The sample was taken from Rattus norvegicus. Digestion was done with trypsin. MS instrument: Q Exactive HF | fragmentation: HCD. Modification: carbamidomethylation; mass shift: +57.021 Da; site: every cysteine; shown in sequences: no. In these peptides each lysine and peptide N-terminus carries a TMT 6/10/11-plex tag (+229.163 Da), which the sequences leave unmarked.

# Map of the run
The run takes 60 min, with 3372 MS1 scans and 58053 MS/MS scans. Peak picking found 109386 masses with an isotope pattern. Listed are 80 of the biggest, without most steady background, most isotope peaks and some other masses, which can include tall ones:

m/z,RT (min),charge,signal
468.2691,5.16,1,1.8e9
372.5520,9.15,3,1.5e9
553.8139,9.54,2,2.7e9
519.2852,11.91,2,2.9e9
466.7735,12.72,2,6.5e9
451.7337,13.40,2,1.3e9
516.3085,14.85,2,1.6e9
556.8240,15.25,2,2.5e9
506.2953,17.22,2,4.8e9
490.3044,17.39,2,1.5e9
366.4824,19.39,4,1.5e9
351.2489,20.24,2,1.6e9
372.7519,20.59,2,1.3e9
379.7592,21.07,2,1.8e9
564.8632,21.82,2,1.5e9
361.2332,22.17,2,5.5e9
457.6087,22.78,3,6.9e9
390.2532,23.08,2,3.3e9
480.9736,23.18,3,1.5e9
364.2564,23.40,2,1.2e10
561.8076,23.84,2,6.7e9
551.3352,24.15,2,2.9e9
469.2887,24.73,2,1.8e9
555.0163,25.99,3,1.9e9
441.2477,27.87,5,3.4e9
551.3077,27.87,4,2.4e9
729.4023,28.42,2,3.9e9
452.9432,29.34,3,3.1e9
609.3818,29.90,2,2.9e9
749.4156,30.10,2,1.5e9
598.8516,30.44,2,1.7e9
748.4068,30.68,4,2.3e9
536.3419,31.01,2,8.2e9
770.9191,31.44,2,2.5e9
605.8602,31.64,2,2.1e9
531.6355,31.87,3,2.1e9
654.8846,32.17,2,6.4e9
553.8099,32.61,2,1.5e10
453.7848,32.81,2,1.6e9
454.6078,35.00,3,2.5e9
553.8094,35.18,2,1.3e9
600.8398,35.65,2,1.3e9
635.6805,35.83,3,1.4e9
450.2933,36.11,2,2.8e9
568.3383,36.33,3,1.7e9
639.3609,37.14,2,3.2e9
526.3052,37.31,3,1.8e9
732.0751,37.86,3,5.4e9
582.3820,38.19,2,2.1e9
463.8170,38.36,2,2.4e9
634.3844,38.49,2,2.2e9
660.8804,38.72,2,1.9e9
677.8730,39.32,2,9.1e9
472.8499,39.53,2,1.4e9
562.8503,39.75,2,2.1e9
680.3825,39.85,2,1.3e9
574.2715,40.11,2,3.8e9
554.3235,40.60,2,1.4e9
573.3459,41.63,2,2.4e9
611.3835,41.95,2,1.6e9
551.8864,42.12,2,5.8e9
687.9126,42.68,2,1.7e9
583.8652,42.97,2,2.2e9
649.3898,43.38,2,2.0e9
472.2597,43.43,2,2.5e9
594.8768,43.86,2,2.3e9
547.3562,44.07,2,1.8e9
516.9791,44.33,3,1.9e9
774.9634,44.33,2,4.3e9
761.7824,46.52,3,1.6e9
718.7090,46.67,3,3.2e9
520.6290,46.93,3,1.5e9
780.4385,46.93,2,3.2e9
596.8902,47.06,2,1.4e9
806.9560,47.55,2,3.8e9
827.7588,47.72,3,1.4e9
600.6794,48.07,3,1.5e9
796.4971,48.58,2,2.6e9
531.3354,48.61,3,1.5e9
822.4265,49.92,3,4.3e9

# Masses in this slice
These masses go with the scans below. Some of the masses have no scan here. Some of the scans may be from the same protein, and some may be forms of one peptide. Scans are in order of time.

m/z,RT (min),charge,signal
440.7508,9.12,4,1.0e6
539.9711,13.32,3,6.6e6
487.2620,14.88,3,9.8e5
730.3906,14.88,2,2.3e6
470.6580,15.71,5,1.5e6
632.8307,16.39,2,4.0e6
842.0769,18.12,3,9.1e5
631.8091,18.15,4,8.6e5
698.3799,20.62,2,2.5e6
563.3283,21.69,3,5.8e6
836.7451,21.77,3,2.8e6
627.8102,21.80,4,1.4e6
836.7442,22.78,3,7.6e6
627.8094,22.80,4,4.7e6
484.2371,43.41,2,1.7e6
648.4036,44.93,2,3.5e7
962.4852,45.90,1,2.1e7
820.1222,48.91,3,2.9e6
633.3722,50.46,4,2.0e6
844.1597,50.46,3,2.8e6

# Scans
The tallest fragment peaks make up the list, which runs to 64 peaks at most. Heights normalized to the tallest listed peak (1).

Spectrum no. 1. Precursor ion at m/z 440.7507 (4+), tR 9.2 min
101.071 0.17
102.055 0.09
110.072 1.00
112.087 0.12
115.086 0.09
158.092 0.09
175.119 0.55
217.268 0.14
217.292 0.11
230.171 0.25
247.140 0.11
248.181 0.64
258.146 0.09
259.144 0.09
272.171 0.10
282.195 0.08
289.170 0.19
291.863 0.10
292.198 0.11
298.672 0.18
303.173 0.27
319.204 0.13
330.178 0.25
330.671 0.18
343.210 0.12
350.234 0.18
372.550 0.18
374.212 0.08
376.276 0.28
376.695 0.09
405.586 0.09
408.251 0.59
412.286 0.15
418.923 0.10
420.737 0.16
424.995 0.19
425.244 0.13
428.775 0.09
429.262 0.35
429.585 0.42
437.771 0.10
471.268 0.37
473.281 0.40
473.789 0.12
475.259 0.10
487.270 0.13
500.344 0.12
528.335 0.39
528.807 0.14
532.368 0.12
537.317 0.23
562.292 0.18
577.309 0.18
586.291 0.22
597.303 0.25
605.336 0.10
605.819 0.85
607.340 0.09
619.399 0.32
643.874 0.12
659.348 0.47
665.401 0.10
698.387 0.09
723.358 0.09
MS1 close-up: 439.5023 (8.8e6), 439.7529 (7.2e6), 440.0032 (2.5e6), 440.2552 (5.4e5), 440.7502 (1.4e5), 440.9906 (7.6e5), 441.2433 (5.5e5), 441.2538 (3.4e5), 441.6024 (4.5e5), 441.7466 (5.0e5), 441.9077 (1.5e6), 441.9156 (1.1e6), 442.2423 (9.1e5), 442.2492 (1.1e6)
Marked peaks: no assignments
Best match: unknown

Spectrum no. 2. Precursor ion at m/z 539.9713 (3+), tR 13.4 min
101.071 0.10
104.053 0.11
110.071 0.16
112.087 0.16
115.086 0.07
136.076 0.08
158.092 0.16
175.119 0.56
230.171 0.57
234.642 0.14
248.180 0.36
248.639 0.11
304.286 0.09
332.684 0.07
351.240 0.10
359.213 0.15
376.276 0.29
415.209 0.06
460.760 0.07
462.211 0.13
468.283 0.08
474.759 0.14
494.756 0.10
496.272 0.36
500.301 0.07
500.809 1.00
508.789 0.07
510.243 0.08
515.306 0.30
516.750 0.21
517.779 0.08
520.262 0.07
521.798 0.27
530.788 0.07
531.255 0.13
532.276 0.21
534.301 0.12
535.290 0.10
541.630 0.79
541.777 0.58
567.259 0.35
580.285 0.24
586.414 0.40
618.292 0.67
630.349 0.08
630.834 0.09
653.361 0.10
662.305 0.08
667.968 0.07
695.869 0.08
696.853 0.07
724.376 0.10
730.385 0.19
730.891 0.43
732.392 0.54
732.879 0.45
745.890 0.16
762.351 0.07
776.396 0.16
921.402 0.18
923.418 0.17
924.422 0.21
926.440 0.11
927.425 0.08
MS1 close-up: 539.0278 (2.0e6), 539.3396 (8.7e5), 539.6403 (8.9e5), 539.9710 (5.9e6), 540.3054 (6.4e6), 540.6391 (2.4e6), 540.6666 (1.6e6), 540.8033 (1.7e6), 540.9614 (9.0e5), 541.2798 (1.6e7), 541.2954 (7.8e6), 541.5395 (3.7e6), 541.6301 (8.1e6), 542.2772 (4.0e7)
Marked peaks:
  376.28 y1+ +K
  586.41 y3+ +PI
  500.81 y7++
  630.35 y10++ +GSD
  359.21 b1+ +E
  618.29 b4+ +GSD
  762.35 b6+ +SG
  516.75 b8++ +NR
  112.09 R-NH3 immonium
  230.17 intact tag
Best match: EGSDSGNRPIK
Est. probability: 0.95

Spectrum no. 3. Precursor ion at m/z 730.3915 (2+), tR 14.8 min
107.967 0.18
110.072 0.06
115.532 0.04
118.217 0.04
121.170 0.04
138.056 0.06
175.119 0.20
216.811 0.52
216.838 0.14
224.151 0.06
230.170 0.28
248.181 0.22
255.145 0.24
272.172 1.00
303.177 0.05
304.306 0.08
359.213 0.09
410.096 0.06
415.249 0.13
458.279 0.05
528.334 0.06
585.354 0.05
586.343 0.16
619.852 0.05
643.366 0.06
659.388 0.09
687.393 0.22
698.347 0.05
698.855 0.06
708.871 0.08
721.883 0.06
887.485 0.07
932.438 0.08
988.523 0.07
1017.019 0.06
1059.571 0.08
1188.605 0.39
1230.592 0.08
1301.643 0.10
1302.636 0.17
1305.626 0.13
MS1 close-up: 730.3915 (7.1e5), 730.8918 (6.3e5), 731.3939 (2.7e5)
Marked peaks:
  175.12 y1+ +R
  272.17 y2+ +P
  932.44 y9+
  415.25 b2+ +GQ
  528.33 b3+ +L
  585.35 b4+ +G
  887.49 b7+ +SSQ
  988.52 b8+ +T
  1059.57 b9+ +A
  1188.61 b10+ +E
  255.15 y2-NH3+
  721.88 precursor-NH3++
  230.17 intact tag
Best match: GQLGSSQTAEPR
Est. probability: 0.99

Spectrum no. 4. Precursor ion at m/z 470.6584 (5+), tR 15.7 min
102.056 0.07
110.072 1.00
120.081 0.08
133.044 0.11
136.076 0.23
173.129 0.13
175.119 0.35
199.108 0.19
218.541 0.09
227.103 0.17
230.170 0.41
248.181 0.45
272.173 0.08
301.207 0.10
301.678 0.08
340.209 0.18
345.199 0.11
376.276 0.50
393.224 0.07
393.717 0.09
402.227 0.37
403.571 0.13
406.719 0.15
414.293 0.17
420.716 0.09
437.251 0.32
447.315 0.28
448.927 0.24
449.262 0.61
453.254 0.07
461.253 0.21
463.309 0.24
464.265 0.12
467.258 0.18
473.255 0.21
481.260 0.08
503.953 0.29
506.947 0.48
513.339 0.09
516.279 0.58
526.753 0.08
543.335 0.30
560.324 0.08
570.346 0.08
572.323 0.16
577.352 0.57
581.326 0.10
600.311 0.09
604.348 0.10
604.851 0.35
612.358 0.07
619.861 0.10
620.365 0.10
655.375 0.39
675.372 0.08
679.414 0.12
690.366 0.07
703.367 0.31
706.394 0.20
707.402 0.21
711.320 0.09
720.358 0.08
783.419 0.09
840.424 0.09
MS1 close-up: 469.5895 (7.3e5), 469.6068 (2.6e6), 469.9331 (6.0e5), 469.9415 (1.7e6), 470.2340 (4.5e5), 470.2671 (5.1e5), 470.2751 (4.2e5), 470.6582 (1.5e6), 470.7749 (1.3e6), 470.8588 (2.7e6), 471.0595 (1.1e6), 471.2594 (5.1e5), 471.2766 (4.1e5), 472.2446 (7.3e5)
Marked peaks:
  376.28 y1+ +K
  463.31 y2+ +S
  577.35 y3+ +N
  706.39 y4+ +E
  402.23 y5++ +P
  503.95 y9+++
  301.21 b1+ +A
  414.29 b2+ +L
  543.34 b3+ +E
  703.37 b4+ +C
  840.42 b5+ +H
  420.72 b5++
  526.75 b7++ +PD
  516.28 b9+++ +KH
  560.32 y3-NH3+
  393.22 y5-H2O++
  393.72 y5-NH3++
  675.37 a4+
  570.35 int PDK
  707.40 int HPDK
  102.06 E immonium
  110.07 H immonium
  133.04 C(cam) immonium
  230.17 intact tag
Best match: ALECHPDKHPENSK
Est. probability: 0.99

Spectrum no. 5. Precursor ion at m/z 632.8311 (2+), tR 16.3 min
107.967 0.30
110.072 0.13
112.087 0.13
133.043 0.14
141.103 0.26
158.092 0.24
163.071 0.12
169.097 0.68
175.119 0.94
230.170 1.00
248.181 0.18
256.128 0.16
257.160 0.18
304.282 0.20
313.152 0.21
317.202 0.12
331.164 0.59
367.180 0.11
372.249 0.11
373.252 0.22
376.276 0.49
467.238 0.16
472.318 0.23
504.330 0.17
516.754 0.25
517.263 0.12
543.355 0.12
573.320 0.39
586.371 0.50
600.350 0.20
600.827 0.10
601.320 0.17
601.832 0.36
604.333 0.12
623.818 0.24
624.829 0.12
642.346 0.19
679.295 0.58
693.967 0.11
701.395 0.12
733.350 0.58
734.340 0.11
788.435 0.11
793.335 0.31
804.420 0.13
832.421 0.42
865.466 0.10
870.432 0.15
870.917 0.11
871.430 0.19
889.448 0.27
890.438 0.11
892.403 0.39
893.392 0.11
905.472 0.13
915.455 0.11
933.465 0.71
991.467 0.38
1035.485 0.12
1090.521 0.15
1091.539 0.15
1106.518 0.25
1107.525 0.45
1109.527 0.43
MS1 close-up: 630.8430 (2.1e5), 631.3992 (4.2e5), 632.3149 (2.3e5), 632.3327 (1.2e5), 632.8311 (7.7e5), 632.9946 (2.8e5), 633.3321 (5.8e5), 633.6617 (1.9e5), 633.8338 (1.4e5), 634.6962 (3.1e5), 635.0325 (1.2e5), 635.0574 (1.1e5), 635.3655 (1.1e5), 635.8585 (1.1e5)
Marked peaks:
  175.12 y1+ +R
  373.25 y3+ +VV
  472.32 y4+ +V
  586.37 y5+ +N
  701.40 y6+ +D
  788.44 y7+ +S
  317.20 b1+ +S
  679.30 b4+ +CSD
  793.34 b5+ +N
  892.40 b6+ +V
  991.47 b7+ +V
  1090.52 b8+ +V
  158.09 y1-NH3+
  257.16 y2-NH3+
  623.82 precursor-H2O++
  112.09 R-NH3 immonium
  133.04 C(cam) immonium
  230.17 intact tag
Best match: SCSDNVVVR
Est. probability: 0.99

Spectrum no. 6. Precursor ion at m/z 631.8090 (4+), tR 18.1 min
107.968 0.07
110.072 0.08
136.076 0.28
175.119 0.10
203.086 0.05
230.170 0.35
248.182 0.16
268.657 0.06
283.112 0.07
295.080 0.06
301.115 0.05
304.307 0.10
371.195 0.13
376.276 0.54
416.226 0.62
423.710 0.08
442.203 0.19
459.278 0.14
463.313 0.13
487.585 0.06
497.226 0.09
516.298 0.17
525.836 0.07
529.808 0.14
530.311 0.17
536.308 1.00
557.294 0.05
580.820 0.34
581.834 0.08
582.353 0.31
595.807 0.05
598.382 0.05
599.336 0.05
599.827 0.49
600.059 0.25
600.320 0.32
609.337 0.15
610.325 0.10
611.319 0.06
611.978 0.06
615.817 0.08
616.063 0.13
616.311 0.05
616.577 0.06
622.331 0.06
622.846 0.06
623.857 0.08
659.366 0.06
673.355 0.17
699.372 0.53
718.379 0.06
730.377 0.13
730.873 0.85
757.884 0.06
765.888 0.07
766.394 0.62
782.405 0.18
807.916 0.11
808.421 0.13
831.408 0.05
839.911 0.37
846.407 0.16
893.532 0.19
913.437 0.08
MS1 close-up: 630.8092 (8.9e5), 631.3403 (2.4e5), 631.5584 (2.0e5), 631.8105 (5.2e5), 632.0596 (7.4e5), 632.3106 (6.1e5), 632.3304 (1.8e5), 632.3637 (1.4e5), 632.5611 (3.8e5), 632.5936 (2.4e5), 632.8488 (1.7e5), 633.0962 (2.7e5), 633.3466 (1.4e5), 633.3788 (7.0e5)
Marked peaks:
  376.28 y1+ +K
  536.31 y2+ +C
  268.66 y2++
  699.37 y3+ +Y
  846.41 y4+ +M(+15.99)
  423.71 y4++
  497.23 y5++ +M(+15.99)
  459.28 b4++
  516.30 b5++ +N
  580.82 b6++ +E
  609.34 b7++ +G
  673.36 b8++ +Q
  730.87 b9++ +D
  766.39 b10++ +A
  839.91 b11++ +M(+15.99)
  913.44 b12++ +M(+15.99)
  782.41 y4-CH4SO+
  600.32 b7-H2O++
  757.88 b10-NH3++
  295.08 int M(+15.99)M(+15.99)
  301.12 int NEG
  136.08 Y immonium
  230.17 intact tag
Best match: SENKNEGQDAM(+15.99)M(+15.99)YCK
Est. probability: 0.99

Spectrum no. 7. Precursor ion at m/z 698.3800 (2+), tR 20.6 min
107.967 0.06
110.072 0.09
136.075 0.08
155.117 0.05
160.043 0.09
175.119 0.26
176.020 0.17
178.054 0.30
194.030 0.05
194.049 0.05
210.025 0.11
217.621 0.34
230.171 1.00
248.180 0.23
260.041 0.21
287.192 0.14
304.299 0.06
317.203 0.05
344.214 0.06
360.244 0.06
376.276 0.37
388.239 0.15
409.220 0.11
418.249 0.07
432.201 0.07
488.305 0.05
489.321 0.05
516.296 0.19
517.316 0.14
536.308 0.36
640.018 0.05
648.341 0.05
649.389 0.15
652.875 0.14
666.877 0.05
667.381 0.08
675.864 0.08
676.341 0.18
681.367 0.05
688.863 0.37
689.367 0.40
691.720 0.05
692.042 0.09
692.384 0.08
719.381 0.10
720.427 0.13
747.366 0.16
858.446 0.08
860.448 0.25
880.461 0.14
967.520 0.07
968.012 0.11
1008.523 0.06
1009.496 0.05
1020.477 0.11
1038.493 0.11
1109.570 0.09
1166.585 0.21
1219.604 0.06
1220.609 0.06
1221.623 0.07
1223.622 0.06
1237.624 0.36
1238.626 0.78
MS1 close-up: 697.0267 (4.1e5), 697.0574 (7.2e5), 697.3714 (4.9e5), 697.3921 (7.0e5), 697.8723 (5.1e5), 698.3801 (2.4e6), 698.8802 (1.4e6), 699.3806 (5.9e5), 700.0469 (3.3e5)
Marked peaks:
  376.28 y1+ +K
  536.31 y2+ +C
  649.39 y3+ +I
  720.43 y4+ +A
  880.46 y5+ +C
  1008.52 y6+ +Q
  1109.57 y7+ +T
  287.19 b1+ +G
  388.24 b2+ +T
  516.30 b3+ +Q
  747.37 b5+ +CA
  860.45 b6+ +I
  1020.48 b7+ +C
  360.24 a2+
  488.31 a3+
  689.37 precursor-H2O++
  230.17 intact tag
Best match: GTQCAICK
Est. probability: 0.99

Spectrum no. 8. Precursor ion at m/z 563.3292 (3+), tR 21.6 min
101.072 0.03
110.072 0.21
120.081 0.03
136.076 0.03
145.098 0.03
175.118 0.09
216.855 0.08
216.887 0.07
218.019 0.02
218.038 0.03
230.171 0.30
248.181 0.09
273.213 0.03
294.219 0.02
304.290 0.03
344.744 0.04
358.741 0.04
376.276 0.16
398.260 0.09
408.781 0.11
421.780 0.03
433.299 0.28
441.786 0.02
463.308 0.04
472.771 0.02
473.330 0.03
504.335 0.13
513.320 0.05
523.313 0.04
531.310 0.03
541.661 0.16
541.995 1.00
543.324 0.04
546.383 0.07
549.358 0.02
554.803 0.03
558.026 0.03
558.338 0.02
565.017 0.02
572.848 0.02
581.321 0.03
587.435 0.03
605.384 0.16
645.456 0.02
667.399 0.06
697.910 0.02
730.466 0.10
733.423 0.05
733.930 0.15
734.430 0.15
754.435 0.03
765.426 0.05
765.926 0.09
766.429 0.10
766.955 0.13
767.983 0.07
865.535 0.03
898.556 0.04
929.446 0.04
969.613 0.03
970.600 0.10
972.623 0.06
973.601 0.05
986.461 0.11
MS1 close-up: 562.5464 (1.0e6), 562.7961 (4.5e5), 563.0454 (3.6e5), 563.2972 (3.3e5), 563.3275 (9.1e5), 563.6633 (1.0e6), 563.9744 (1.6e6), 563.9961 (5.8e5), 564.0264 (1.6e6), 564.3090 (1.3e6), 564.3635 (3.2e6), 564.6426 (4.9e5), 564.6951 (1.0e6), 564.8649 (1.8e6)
Marked peaks:
  376.28 y1+ +K
  463.31 y2+ +S
  667.40 y4+ +GF
  754.44 y5+ +S
  587.44 b1+ +K
  294.22 b1++
  358.74 b2++ +E
  542.00 precursor-CH4SO+++
  120.08 F immonium
  230.17 intact tag
Best match: KEM(+15.99)ASGFSK
Est. probability: 0.90
Likely co-fragmented peptide: YSTSSSSGVTAGK, 3+, precursor 563.97. Ions: y2+ 433.30, y3+ 504.34, y4+ 605.38, b7+ 929.45, b8+ 986.46

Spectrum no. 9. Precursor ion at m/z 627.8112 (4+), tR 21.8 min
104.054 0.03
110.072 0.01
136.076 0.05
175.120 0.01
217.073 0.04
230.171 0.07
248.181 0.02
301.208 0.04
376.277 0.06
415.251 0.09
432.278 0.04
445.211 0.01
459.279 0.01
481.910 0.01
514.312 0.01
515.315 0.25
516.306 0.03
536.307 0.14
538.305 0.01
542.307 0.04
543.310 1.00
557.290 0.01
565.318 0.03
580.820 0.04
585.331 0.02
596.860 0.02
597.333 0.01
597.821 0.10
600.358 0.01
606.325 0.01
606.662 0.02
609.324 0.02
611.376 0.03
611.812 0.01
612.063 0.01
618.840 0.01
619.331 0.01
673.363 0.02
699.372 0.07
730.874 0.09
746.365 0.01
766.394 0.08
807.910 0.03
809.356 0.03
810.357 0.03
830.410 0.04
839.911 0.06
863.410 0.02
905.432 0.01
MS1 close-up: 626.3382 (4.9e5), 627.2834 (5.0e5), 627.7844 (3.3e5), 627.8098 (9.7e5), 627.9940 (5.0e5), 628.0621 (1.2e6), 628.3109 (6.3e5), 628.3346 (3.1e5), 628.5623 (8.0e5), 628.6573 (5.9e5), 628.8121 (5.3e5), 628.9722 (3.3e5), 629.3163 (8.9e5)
Relative to scan 6, this peptide measures about 15.99 Da lighter. Shared peaks include scan 6's b6++, b8++, b9++, b10++, b11++, y1+, y2+ and y3+. Shifted by that mass, divided by the ion's charge: that scan's b12++ to 905.43, y4+ to 830.41.
Marked peaks:
  376.28 y1+ +K
  536.31 y2+ +C
  699.37 y3+ +Y
  830.41 y4+ +M
  459.28 b4++
  580.82 b6++ +NE
  673.36 b8++ +GQ
  730.87 b9++ +D
  766.39 b10++ +A
  839.91 b11++ +M(+15.99)
  905.43 b12++ +M
  611.81 precursor-CH4SO++++
  104.05 M immonium
  136.08 Y immonium
  230.17 intact tag
  612.06 precursor-CH4SO++++ 13C
Best match: SENKNEGQDAM(+15.99)MYCK
Est. probability: 0.98

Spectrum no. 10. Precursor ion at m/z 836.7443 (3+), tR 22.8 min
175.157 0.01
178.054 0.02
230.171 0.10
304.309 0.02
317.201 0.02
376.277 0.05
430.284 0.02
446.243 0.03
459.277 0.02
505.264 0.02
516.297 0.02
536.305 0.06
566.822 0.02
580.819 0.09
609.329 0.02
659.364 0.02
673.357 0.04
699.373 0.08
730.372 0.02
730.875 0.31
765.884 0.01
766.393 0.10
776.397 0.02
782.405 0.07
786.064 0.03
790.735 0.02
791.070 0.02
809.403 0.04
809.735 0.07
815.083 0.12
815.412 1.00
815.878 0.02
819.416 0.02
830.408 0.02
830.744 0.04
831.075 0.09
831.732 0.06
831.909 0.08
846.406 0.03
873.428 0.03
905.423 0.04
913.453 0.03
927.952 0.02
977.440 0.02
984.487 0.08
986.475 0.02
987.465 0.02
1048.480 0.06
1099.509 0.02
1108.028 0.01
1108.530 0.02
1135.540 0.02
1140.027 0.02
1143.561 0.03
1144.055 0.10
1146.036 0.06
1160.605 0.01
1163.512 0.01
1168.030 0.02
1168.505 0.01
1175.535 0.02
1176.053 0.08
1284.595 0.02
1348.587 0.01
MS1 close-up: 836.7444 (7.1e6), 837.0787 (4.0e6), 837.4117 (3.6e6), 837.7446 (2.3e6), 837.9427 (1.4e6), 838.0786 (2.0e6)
The same neutral mass as scan 9, at another charge. A modification may sit on another residue here, which would move the fragments between the two sites. Recurring here: that scan's b6++, b8++, b9++, b10++, b12++, y1+, y2+ and y3+.
Marked peaks:
  376.28 y1+ +K
  536.31 y2+ +C
  699.37 y3+ +Y
  846.41 y4+ +M(+15.99)
  977.44 y5+ +M
  1048.48 y6+ +A
  1163.51 y7+ +D
  1348.59 y9+ +GQ
  317.20 b1+ +S
  446.24 b2+ +E
  459.28 b4++ +NK
  516.30 b5++ +N
  580.82 b6++ +E
  609.33 b7++ +G
  673.36 b8++ +Q
  730.88 b9++ +D
  766.39 b10++ +A
  831.91 b11++ +M
  905.42 b12++ +M(+15.99)
  782.41 y4-CH4SO+
  984.49 y6-CH4SO+
  1099.51 y7-CH4SO+
  1284.60 y9-CH4SO+
  815.41 precursor-CH4SO+++
  830.74 precursor-H2O+++
  831.08 precursor-NH3+++
  230.17 intact tag
Best match: SENKNEGQDAMM(+15.99)YCK
Est. probability: 0.90
Also possible: SENKNEGQDAM(+15.99)MYCK, 0.05
The fragments leave the site open.

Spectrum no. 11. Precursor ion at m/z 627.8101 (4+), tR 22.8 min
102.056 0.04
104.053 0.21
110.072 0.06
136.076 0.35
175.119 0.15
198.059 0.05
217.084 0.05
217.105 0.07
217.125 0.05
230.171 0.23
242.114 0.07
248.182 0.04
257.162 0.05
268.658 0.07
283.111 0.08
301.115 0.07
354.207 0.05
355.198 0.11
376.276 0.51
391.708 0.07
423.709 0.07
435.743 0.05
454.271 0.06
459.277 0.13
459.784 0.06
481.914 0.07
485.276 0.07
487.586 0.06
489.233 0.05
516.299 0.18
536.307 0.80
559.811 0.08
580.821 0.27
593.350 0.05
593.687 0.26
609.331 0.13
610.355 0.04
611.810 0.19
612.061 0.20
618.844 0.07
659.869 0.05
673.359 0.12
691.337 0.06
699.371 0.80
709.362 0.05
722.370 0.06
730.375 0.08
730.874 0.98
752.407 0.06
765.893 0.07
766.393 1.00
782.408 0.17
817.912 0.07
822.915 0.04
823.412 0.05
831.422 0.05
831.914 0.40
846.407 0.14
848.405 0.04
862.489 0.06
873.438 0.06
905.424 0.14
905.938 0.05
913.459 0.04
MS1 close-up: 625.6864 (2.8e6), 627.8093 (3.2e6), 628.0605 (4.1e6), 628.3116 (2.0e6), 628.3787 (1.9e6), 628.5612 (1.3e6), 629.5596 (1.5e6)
The same neutral mass as scan 10, at another charge and at about the same time. Recurring here: that scan's b9++, b10++, b11++, b12++, y1+, y2+, y3+ and y4+.
Marked peaks:
  376.28 y1+ +K
  536.31 y2+ +C
  268.66 y2++
  699.37 y3+ +Y
  846.41 y4+ +M(+15.99)
  423.71 y4++
  459.28 b4++
  516.30 b5++ +N
  580.82 b6++ +E
  609.33 b7++ +G
  673.36 b8++ +Q
  730.87 b9++ +D
  766.39 b10++ +A
  831.91 b11++ +M
  905.42 b12++ +M(+15.99)
  782.41 y4-CH4SO+
  391.71 y4-CH4SO++
  822.92 b11-H2O++
  611.81 precursor-CH4SO++++
  301.12 int NEG
  102.06 E immonium
  104.05 M immonium
  136.08 Y immonium
  230.17 intact tag
  612.06 precursor-CH4SO++++ 13C
  823.41 b11-H2O++ 13C
Best match: SENKNEGQDAMM(+15.99)YCK
Est. probability: 0.99

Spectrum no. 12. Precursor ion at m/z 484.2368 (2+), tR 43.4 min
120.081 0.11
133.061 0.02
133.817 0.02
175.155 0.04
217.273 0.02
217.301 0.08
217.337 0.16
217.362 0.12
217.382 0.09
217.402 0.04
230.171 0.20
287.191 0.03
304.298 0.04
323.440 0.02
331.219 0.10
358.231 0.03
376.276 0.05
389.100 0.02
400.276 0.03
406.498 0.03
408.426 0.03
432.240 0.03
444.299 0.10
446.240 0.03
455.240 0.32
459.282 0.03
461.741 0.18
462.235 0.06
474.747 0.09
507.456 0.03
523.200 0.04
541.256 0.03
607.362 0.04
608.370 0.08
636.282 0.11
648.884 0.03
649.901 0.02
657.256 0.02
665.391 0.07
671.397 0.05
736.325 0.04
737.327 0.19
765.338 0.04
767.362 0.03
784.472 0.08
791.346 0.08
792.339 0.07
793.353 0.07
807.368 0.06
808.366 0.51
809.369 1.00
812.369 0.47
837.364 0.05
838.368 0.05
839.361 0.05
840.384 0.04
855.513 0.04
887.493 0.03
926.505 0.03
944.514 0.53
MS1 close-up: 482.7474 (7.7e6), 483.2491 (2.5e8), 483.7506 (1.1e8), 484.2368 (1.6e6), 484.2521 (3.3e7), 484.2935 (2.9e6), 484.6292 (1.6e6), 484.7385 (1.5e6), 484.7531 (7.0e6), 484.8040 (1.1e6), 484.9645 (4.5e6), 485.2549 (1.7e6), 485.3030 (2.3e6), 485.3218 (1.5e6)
Marked peaks: no assignments
Best match: unassigned

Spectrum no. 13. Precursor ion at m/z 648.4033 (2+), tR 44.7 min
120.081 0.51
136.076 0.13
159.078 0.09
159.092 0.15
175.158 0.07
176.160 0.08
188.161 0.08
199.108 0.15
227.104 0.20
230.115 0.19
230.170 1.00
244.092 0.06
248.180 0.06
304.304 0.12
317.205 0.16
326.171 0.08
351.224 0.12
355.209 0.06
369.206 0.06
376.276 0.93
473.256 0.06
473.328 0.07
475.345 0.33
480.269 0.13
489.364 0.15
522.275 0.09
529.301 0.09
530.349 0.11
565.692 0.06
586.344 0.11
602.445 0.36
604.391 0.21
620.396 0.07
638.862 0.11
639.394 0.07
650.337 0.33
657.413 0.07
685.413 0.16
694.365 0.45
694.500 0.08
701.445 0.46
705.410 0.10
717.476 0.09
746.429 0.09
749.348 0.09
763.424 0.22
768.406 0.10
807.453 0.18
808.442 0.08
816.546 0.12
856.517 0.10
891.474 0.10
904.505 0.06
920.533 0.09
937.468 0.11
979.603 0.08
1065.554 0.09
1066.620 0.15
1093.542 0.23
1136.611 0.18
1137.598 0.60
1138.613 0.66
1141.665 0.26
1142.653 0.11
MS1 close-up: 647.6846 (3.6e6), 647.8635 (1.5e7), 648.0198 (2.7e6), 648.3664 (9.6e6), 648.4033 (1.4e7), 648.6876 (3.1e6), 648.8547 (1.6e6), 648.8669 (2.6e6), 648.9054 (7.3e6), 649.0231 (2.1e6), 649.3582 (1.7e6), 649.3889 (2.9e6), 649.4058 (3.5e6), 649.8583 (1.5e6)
Marked peaks:
  376.28 y1+ +K
  489.36 y2+ +L
  602.45 y3+ +L
  717.48 y4+ +D
  816.55 y5+ +V
  979.60 y6+ +Y
  317.21 b1+ +S
  480.27 b2+ +Y
  694.37 b4+ +VD
  807.45 b5+ +L
  920.53 b6+ +L
  639.39 precursor-H2O++
  136.08 Y immonium
  230.17 intact tag
Best match: SYVDLLK
Est. probability: 0.99
Likely co-fragmented peptide: EYQISAGDFPEVK, 3+, precursor 647.69. Ions: y2+ 475.35, y3+ 604.39, b3+ 650.34, y4+ 701.45, b4+ 763.42, b8+ 1093.54

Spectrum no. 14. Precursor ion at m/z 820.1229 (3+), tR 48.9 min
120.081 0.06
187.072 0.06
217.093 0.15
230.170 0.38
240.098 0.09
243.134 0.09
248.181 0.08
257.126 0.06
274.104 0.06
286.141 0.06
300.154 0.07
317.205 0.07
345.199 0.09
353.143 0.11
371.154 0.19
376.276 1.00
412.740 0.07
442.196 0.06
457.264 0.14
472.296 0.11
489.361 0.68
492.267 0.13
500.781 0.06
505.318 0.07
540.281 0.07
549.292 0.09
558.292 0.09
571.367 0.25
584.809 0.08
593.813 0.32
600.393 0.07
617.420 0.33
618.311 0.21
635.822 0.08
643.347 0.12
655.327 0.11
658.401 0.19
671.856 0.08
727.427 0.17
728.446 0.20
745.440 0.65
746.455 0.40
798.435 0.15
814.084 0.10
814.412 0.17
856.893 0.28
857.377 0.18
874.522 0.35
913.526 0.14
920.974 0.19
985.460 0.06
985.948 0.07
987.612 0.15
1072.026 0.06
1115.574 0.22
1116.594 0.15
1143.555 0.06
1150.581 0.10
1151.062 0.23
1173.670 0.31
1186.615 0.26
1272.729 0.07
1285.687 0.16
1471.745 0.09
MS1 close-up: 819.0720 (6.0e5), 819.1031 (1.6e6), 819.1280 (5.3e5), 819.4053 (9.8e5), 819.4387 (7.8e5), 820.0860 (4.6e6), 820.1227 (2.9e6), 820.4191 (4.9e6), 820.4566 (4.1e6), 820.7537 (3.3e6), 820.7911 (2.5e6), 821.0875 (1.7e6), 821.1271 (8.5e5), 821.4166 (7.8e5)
Marked peaks:
  376.28 y1+ +K
  489.36 y2+ +L
  617.42 y3+ +Q
  874.52 y5+ +EQ
  987.61 y6+ +L
  1173.67 y8+ +GE
  1272.73 y9+ +V
  472.30 b2+ +EI
  571.37 b3+ +V
  658.40 b4+ +S
  745.44 b5+ +S
  913.53 b7+ +PA
  1115.57 b9+ +SD
  1186.62 b10+ +A
  1285.69 b11+ +V
  1471.75 b13+ +GE
  600.39 y3-NH3+
  728.45 y4-NH3+
  727.43 b5-H2O+
  187.07 int DA
  243.13 int EL
  257.13 int QQ
  274.10 int ASD
  286.14 int DAV
  300.15 int GEL
  371.15 int PASD
  442.20 int PASDA
  230.17 intact tag
Best match: EIVSSPASDAVGELEQQLK
Est. probability: 0.99

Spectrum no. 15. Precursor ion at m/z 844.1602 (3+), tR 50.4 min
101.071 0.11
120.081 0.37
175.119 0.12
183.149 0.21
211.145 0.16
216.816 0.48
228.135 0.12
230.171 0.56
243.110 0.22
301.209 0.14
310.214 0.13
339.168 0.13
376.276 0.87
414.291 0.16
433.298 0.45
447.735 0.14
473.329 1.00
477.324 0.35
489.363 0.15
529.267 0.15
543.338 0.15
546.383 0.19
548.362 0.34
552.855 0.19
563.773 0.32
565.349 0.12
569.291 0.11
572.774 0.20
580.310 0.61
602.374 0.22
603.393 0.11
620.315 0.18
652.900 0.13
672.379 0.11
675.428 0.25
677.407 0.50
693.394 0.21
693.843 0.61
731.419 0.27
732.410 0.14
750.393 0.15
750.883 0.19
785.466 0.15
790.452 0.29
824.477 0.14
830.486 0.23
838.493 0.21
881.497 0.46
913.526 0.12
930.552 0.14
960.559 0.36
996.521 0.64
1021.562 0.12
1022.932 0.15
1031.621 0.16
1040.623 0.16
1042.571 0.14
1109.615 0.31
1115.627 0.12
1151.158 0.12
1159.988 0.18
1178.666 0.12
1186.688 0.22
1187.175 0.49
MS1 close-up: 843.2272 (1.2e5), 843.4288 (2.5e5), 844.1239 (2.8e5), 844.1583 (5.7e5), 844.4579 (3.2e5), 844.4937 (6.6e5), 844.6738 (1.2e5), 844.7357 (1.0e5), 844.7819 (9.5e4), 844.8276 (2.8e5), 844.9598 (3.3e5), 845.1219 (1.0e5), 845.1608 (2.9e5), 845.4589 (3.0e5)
Marked peaks:
  376.28 y1+ +K
  489.36 y2+ +L
  552.86 y5++ +KEE
  652.90 y7++ +AE
  301.21 b1+ +A
  414.29 b2+ +L
  543.34 b3+ +E
  672.38 b4+ +E
  785.47 b5+ +L
  913.53 b6+ +Q
  1042.57 b7+ +E
  1021.56 b14++
  838.49 precursor-NH3+++
  101.07 Q immonium
  230.17 intact tag
Best match: ALEELQEALAEKEELK
Est. probability: 0.99
Likely co-fragmented peptide: DHSPDLYSLELAGLDELGK, 3+, precursor 844.12. Ions: y2+ 433.30, y3+ 546.38, b3+ 569.29, y4+ 675.43, y5+ 790.45, y7+ 960.56

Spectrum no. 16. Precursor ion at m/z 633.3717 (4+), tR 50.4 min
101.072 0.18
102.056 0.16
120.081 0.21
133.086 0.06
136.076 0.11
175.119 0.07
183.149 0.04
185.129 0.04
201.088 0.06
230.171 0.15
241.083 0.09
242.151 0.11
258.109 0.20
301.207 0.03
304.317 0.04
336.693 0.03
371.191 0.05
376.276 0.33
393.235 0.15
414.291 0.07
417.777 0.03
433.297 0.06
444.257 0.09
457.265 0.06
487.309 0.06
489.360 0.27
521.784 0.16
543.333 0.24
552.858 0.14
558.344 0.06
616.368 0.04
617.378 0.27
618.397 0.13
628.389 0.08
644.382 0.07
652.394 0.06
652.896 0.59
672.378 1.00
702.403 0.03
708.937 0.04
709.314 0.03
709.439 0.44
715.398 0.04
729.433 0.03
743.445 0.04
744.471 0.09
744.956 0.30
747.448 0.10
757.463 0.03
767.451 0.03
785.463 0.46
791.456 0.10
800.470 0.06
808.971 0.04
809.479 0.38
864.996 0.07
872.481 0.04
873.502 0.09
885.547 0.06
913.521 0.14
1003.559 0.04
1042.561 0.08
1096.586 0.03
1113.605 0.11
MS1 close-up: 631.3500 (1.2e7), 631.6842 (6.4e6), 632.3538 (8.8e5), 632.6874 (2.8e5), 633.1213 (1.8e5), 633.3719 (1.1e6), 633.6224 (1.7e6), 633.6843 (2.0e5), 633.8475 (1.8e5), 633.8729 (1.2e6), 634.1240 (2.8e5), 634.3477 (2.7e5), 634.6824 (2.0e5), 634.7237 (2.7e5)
The same neutral mass as scan 15, at another charge and at about the same time. Shared peaks include that scan's b4+, b5+, b6+, b7+, y1+, y2+, y5++ and y7++.
Marked peaks:
  376.28 y1+ +K
  489.36 y2+ +L
  618.40 y3+ +E
  747.45 y4+ +E
  552.86 y5++ +K
  617.38 y6++ +E
  652.90 y7++ +A
  709.44 y8++ +L
  744.96 y9++ +A
  809.48 y10++ +E
  873.50 y11++ +Q
  301.21 b1+ +A
  414.29 b2+ +L
  543.33 b3+ +E
  672.38 b4+ +E
  785.46 b5+ +L
  913.52 b6+ +Q
  1042.56 b7+ +E
  1113.61 b8+ +A
  729.43 y4-H2O+
  644.38 y7-NH3++
  800.47 y10-H2O++
  865.00 y11-NH3++
  767.45 b5-H2O+
  1096.59 b8-NH3+
  757.46 a5+
  185.13 int AL
  201.09 int EA
  242.15 int LQ
  258.11 int QE
  371.19 int ELQ
  487.31 int EK
  558.34 int AEK
  101.07 Q immonium
  102.06 E immonium
  230.17 intact tag
Best match: ALEELQEALAEKEELK
Est. probability: 0.99
Likely co-fragmented peptide: DAVLYFSESLVPTAR, 3+, precursor 633.02. Ions: y1+ 175.12, y4+ 444.26, b4+ 628.39, y7+ 743.45, b5+ 791.46, y8+ 872.48

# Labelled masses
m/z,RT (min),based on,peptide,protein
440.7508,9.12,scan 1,no label,-
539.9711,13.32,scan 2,EGSDSGNRPIK,Wdr59
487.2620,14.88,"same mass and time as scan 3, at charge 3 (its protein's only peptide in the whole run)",GQLGSSQTAEPR,Jmy (rests on one peptide)
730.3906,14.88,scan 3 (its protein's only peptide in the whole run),GQLGSSQTAEPR,Jmy (rests on one peptide)
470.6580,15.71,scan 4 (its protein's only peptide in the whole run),ALECHPDKHPENSK,Dnajc12 (rests on one peptide)
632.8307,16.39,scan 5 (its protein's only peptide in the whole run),SCSDNVVVR,Focad (rests on one peptide)
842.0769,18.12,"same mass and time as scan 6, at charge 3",SENKNEGQDAM(+15.99)M(+15.99)YCK,Nptn
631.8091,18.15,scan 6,SENKNEGQDAM(+15.99)M(+15.99)YCK,Nptn
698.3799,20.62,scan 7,GTQCAICK,Wdr59
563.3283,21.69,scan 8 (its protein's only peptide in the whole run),KEM(+15.99)ASGFSK,Mboat7 (rests on one peptide)
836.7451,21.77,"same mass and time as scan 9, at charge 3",SENKNEGQDAM(+15.99)MYCK,Nptn
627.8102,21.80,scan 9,SENKNEGQDAM(+15.99)MYCK,Nptn
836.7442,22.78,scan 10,SENKNEGQDAMM(+15.99)YCK (site uncertain),Nptn
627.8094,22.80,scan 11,SENKNEGQDAMM(+15.99)YCK,Nptn
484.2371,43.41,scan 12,no label,-
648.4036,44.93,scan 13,SYVDLLK,Naa15
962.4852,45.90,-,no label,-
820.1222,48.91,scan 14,EIVSSPASDAVGELEQQLK,Hook1
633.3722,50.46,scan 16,ALEELQEALAEKEELK,Hook1
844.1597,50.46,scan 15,ALEELQEALAEKEELK,Hook1

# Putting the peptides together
- Scans 2 and 7: 2 peptides of WD repeat domain 59 (Wdr59, A0A8I6G9F8). These scans cover residues 658-668 and 940-947 of its 1003 residues.
- Scans 14, 15 and 16: 2 peptides of Hook microtubule-tethering protein 1 (Hook1, A0ABK0LH30). These scans cover residues 168-186 and 188-203 of its 733 residues.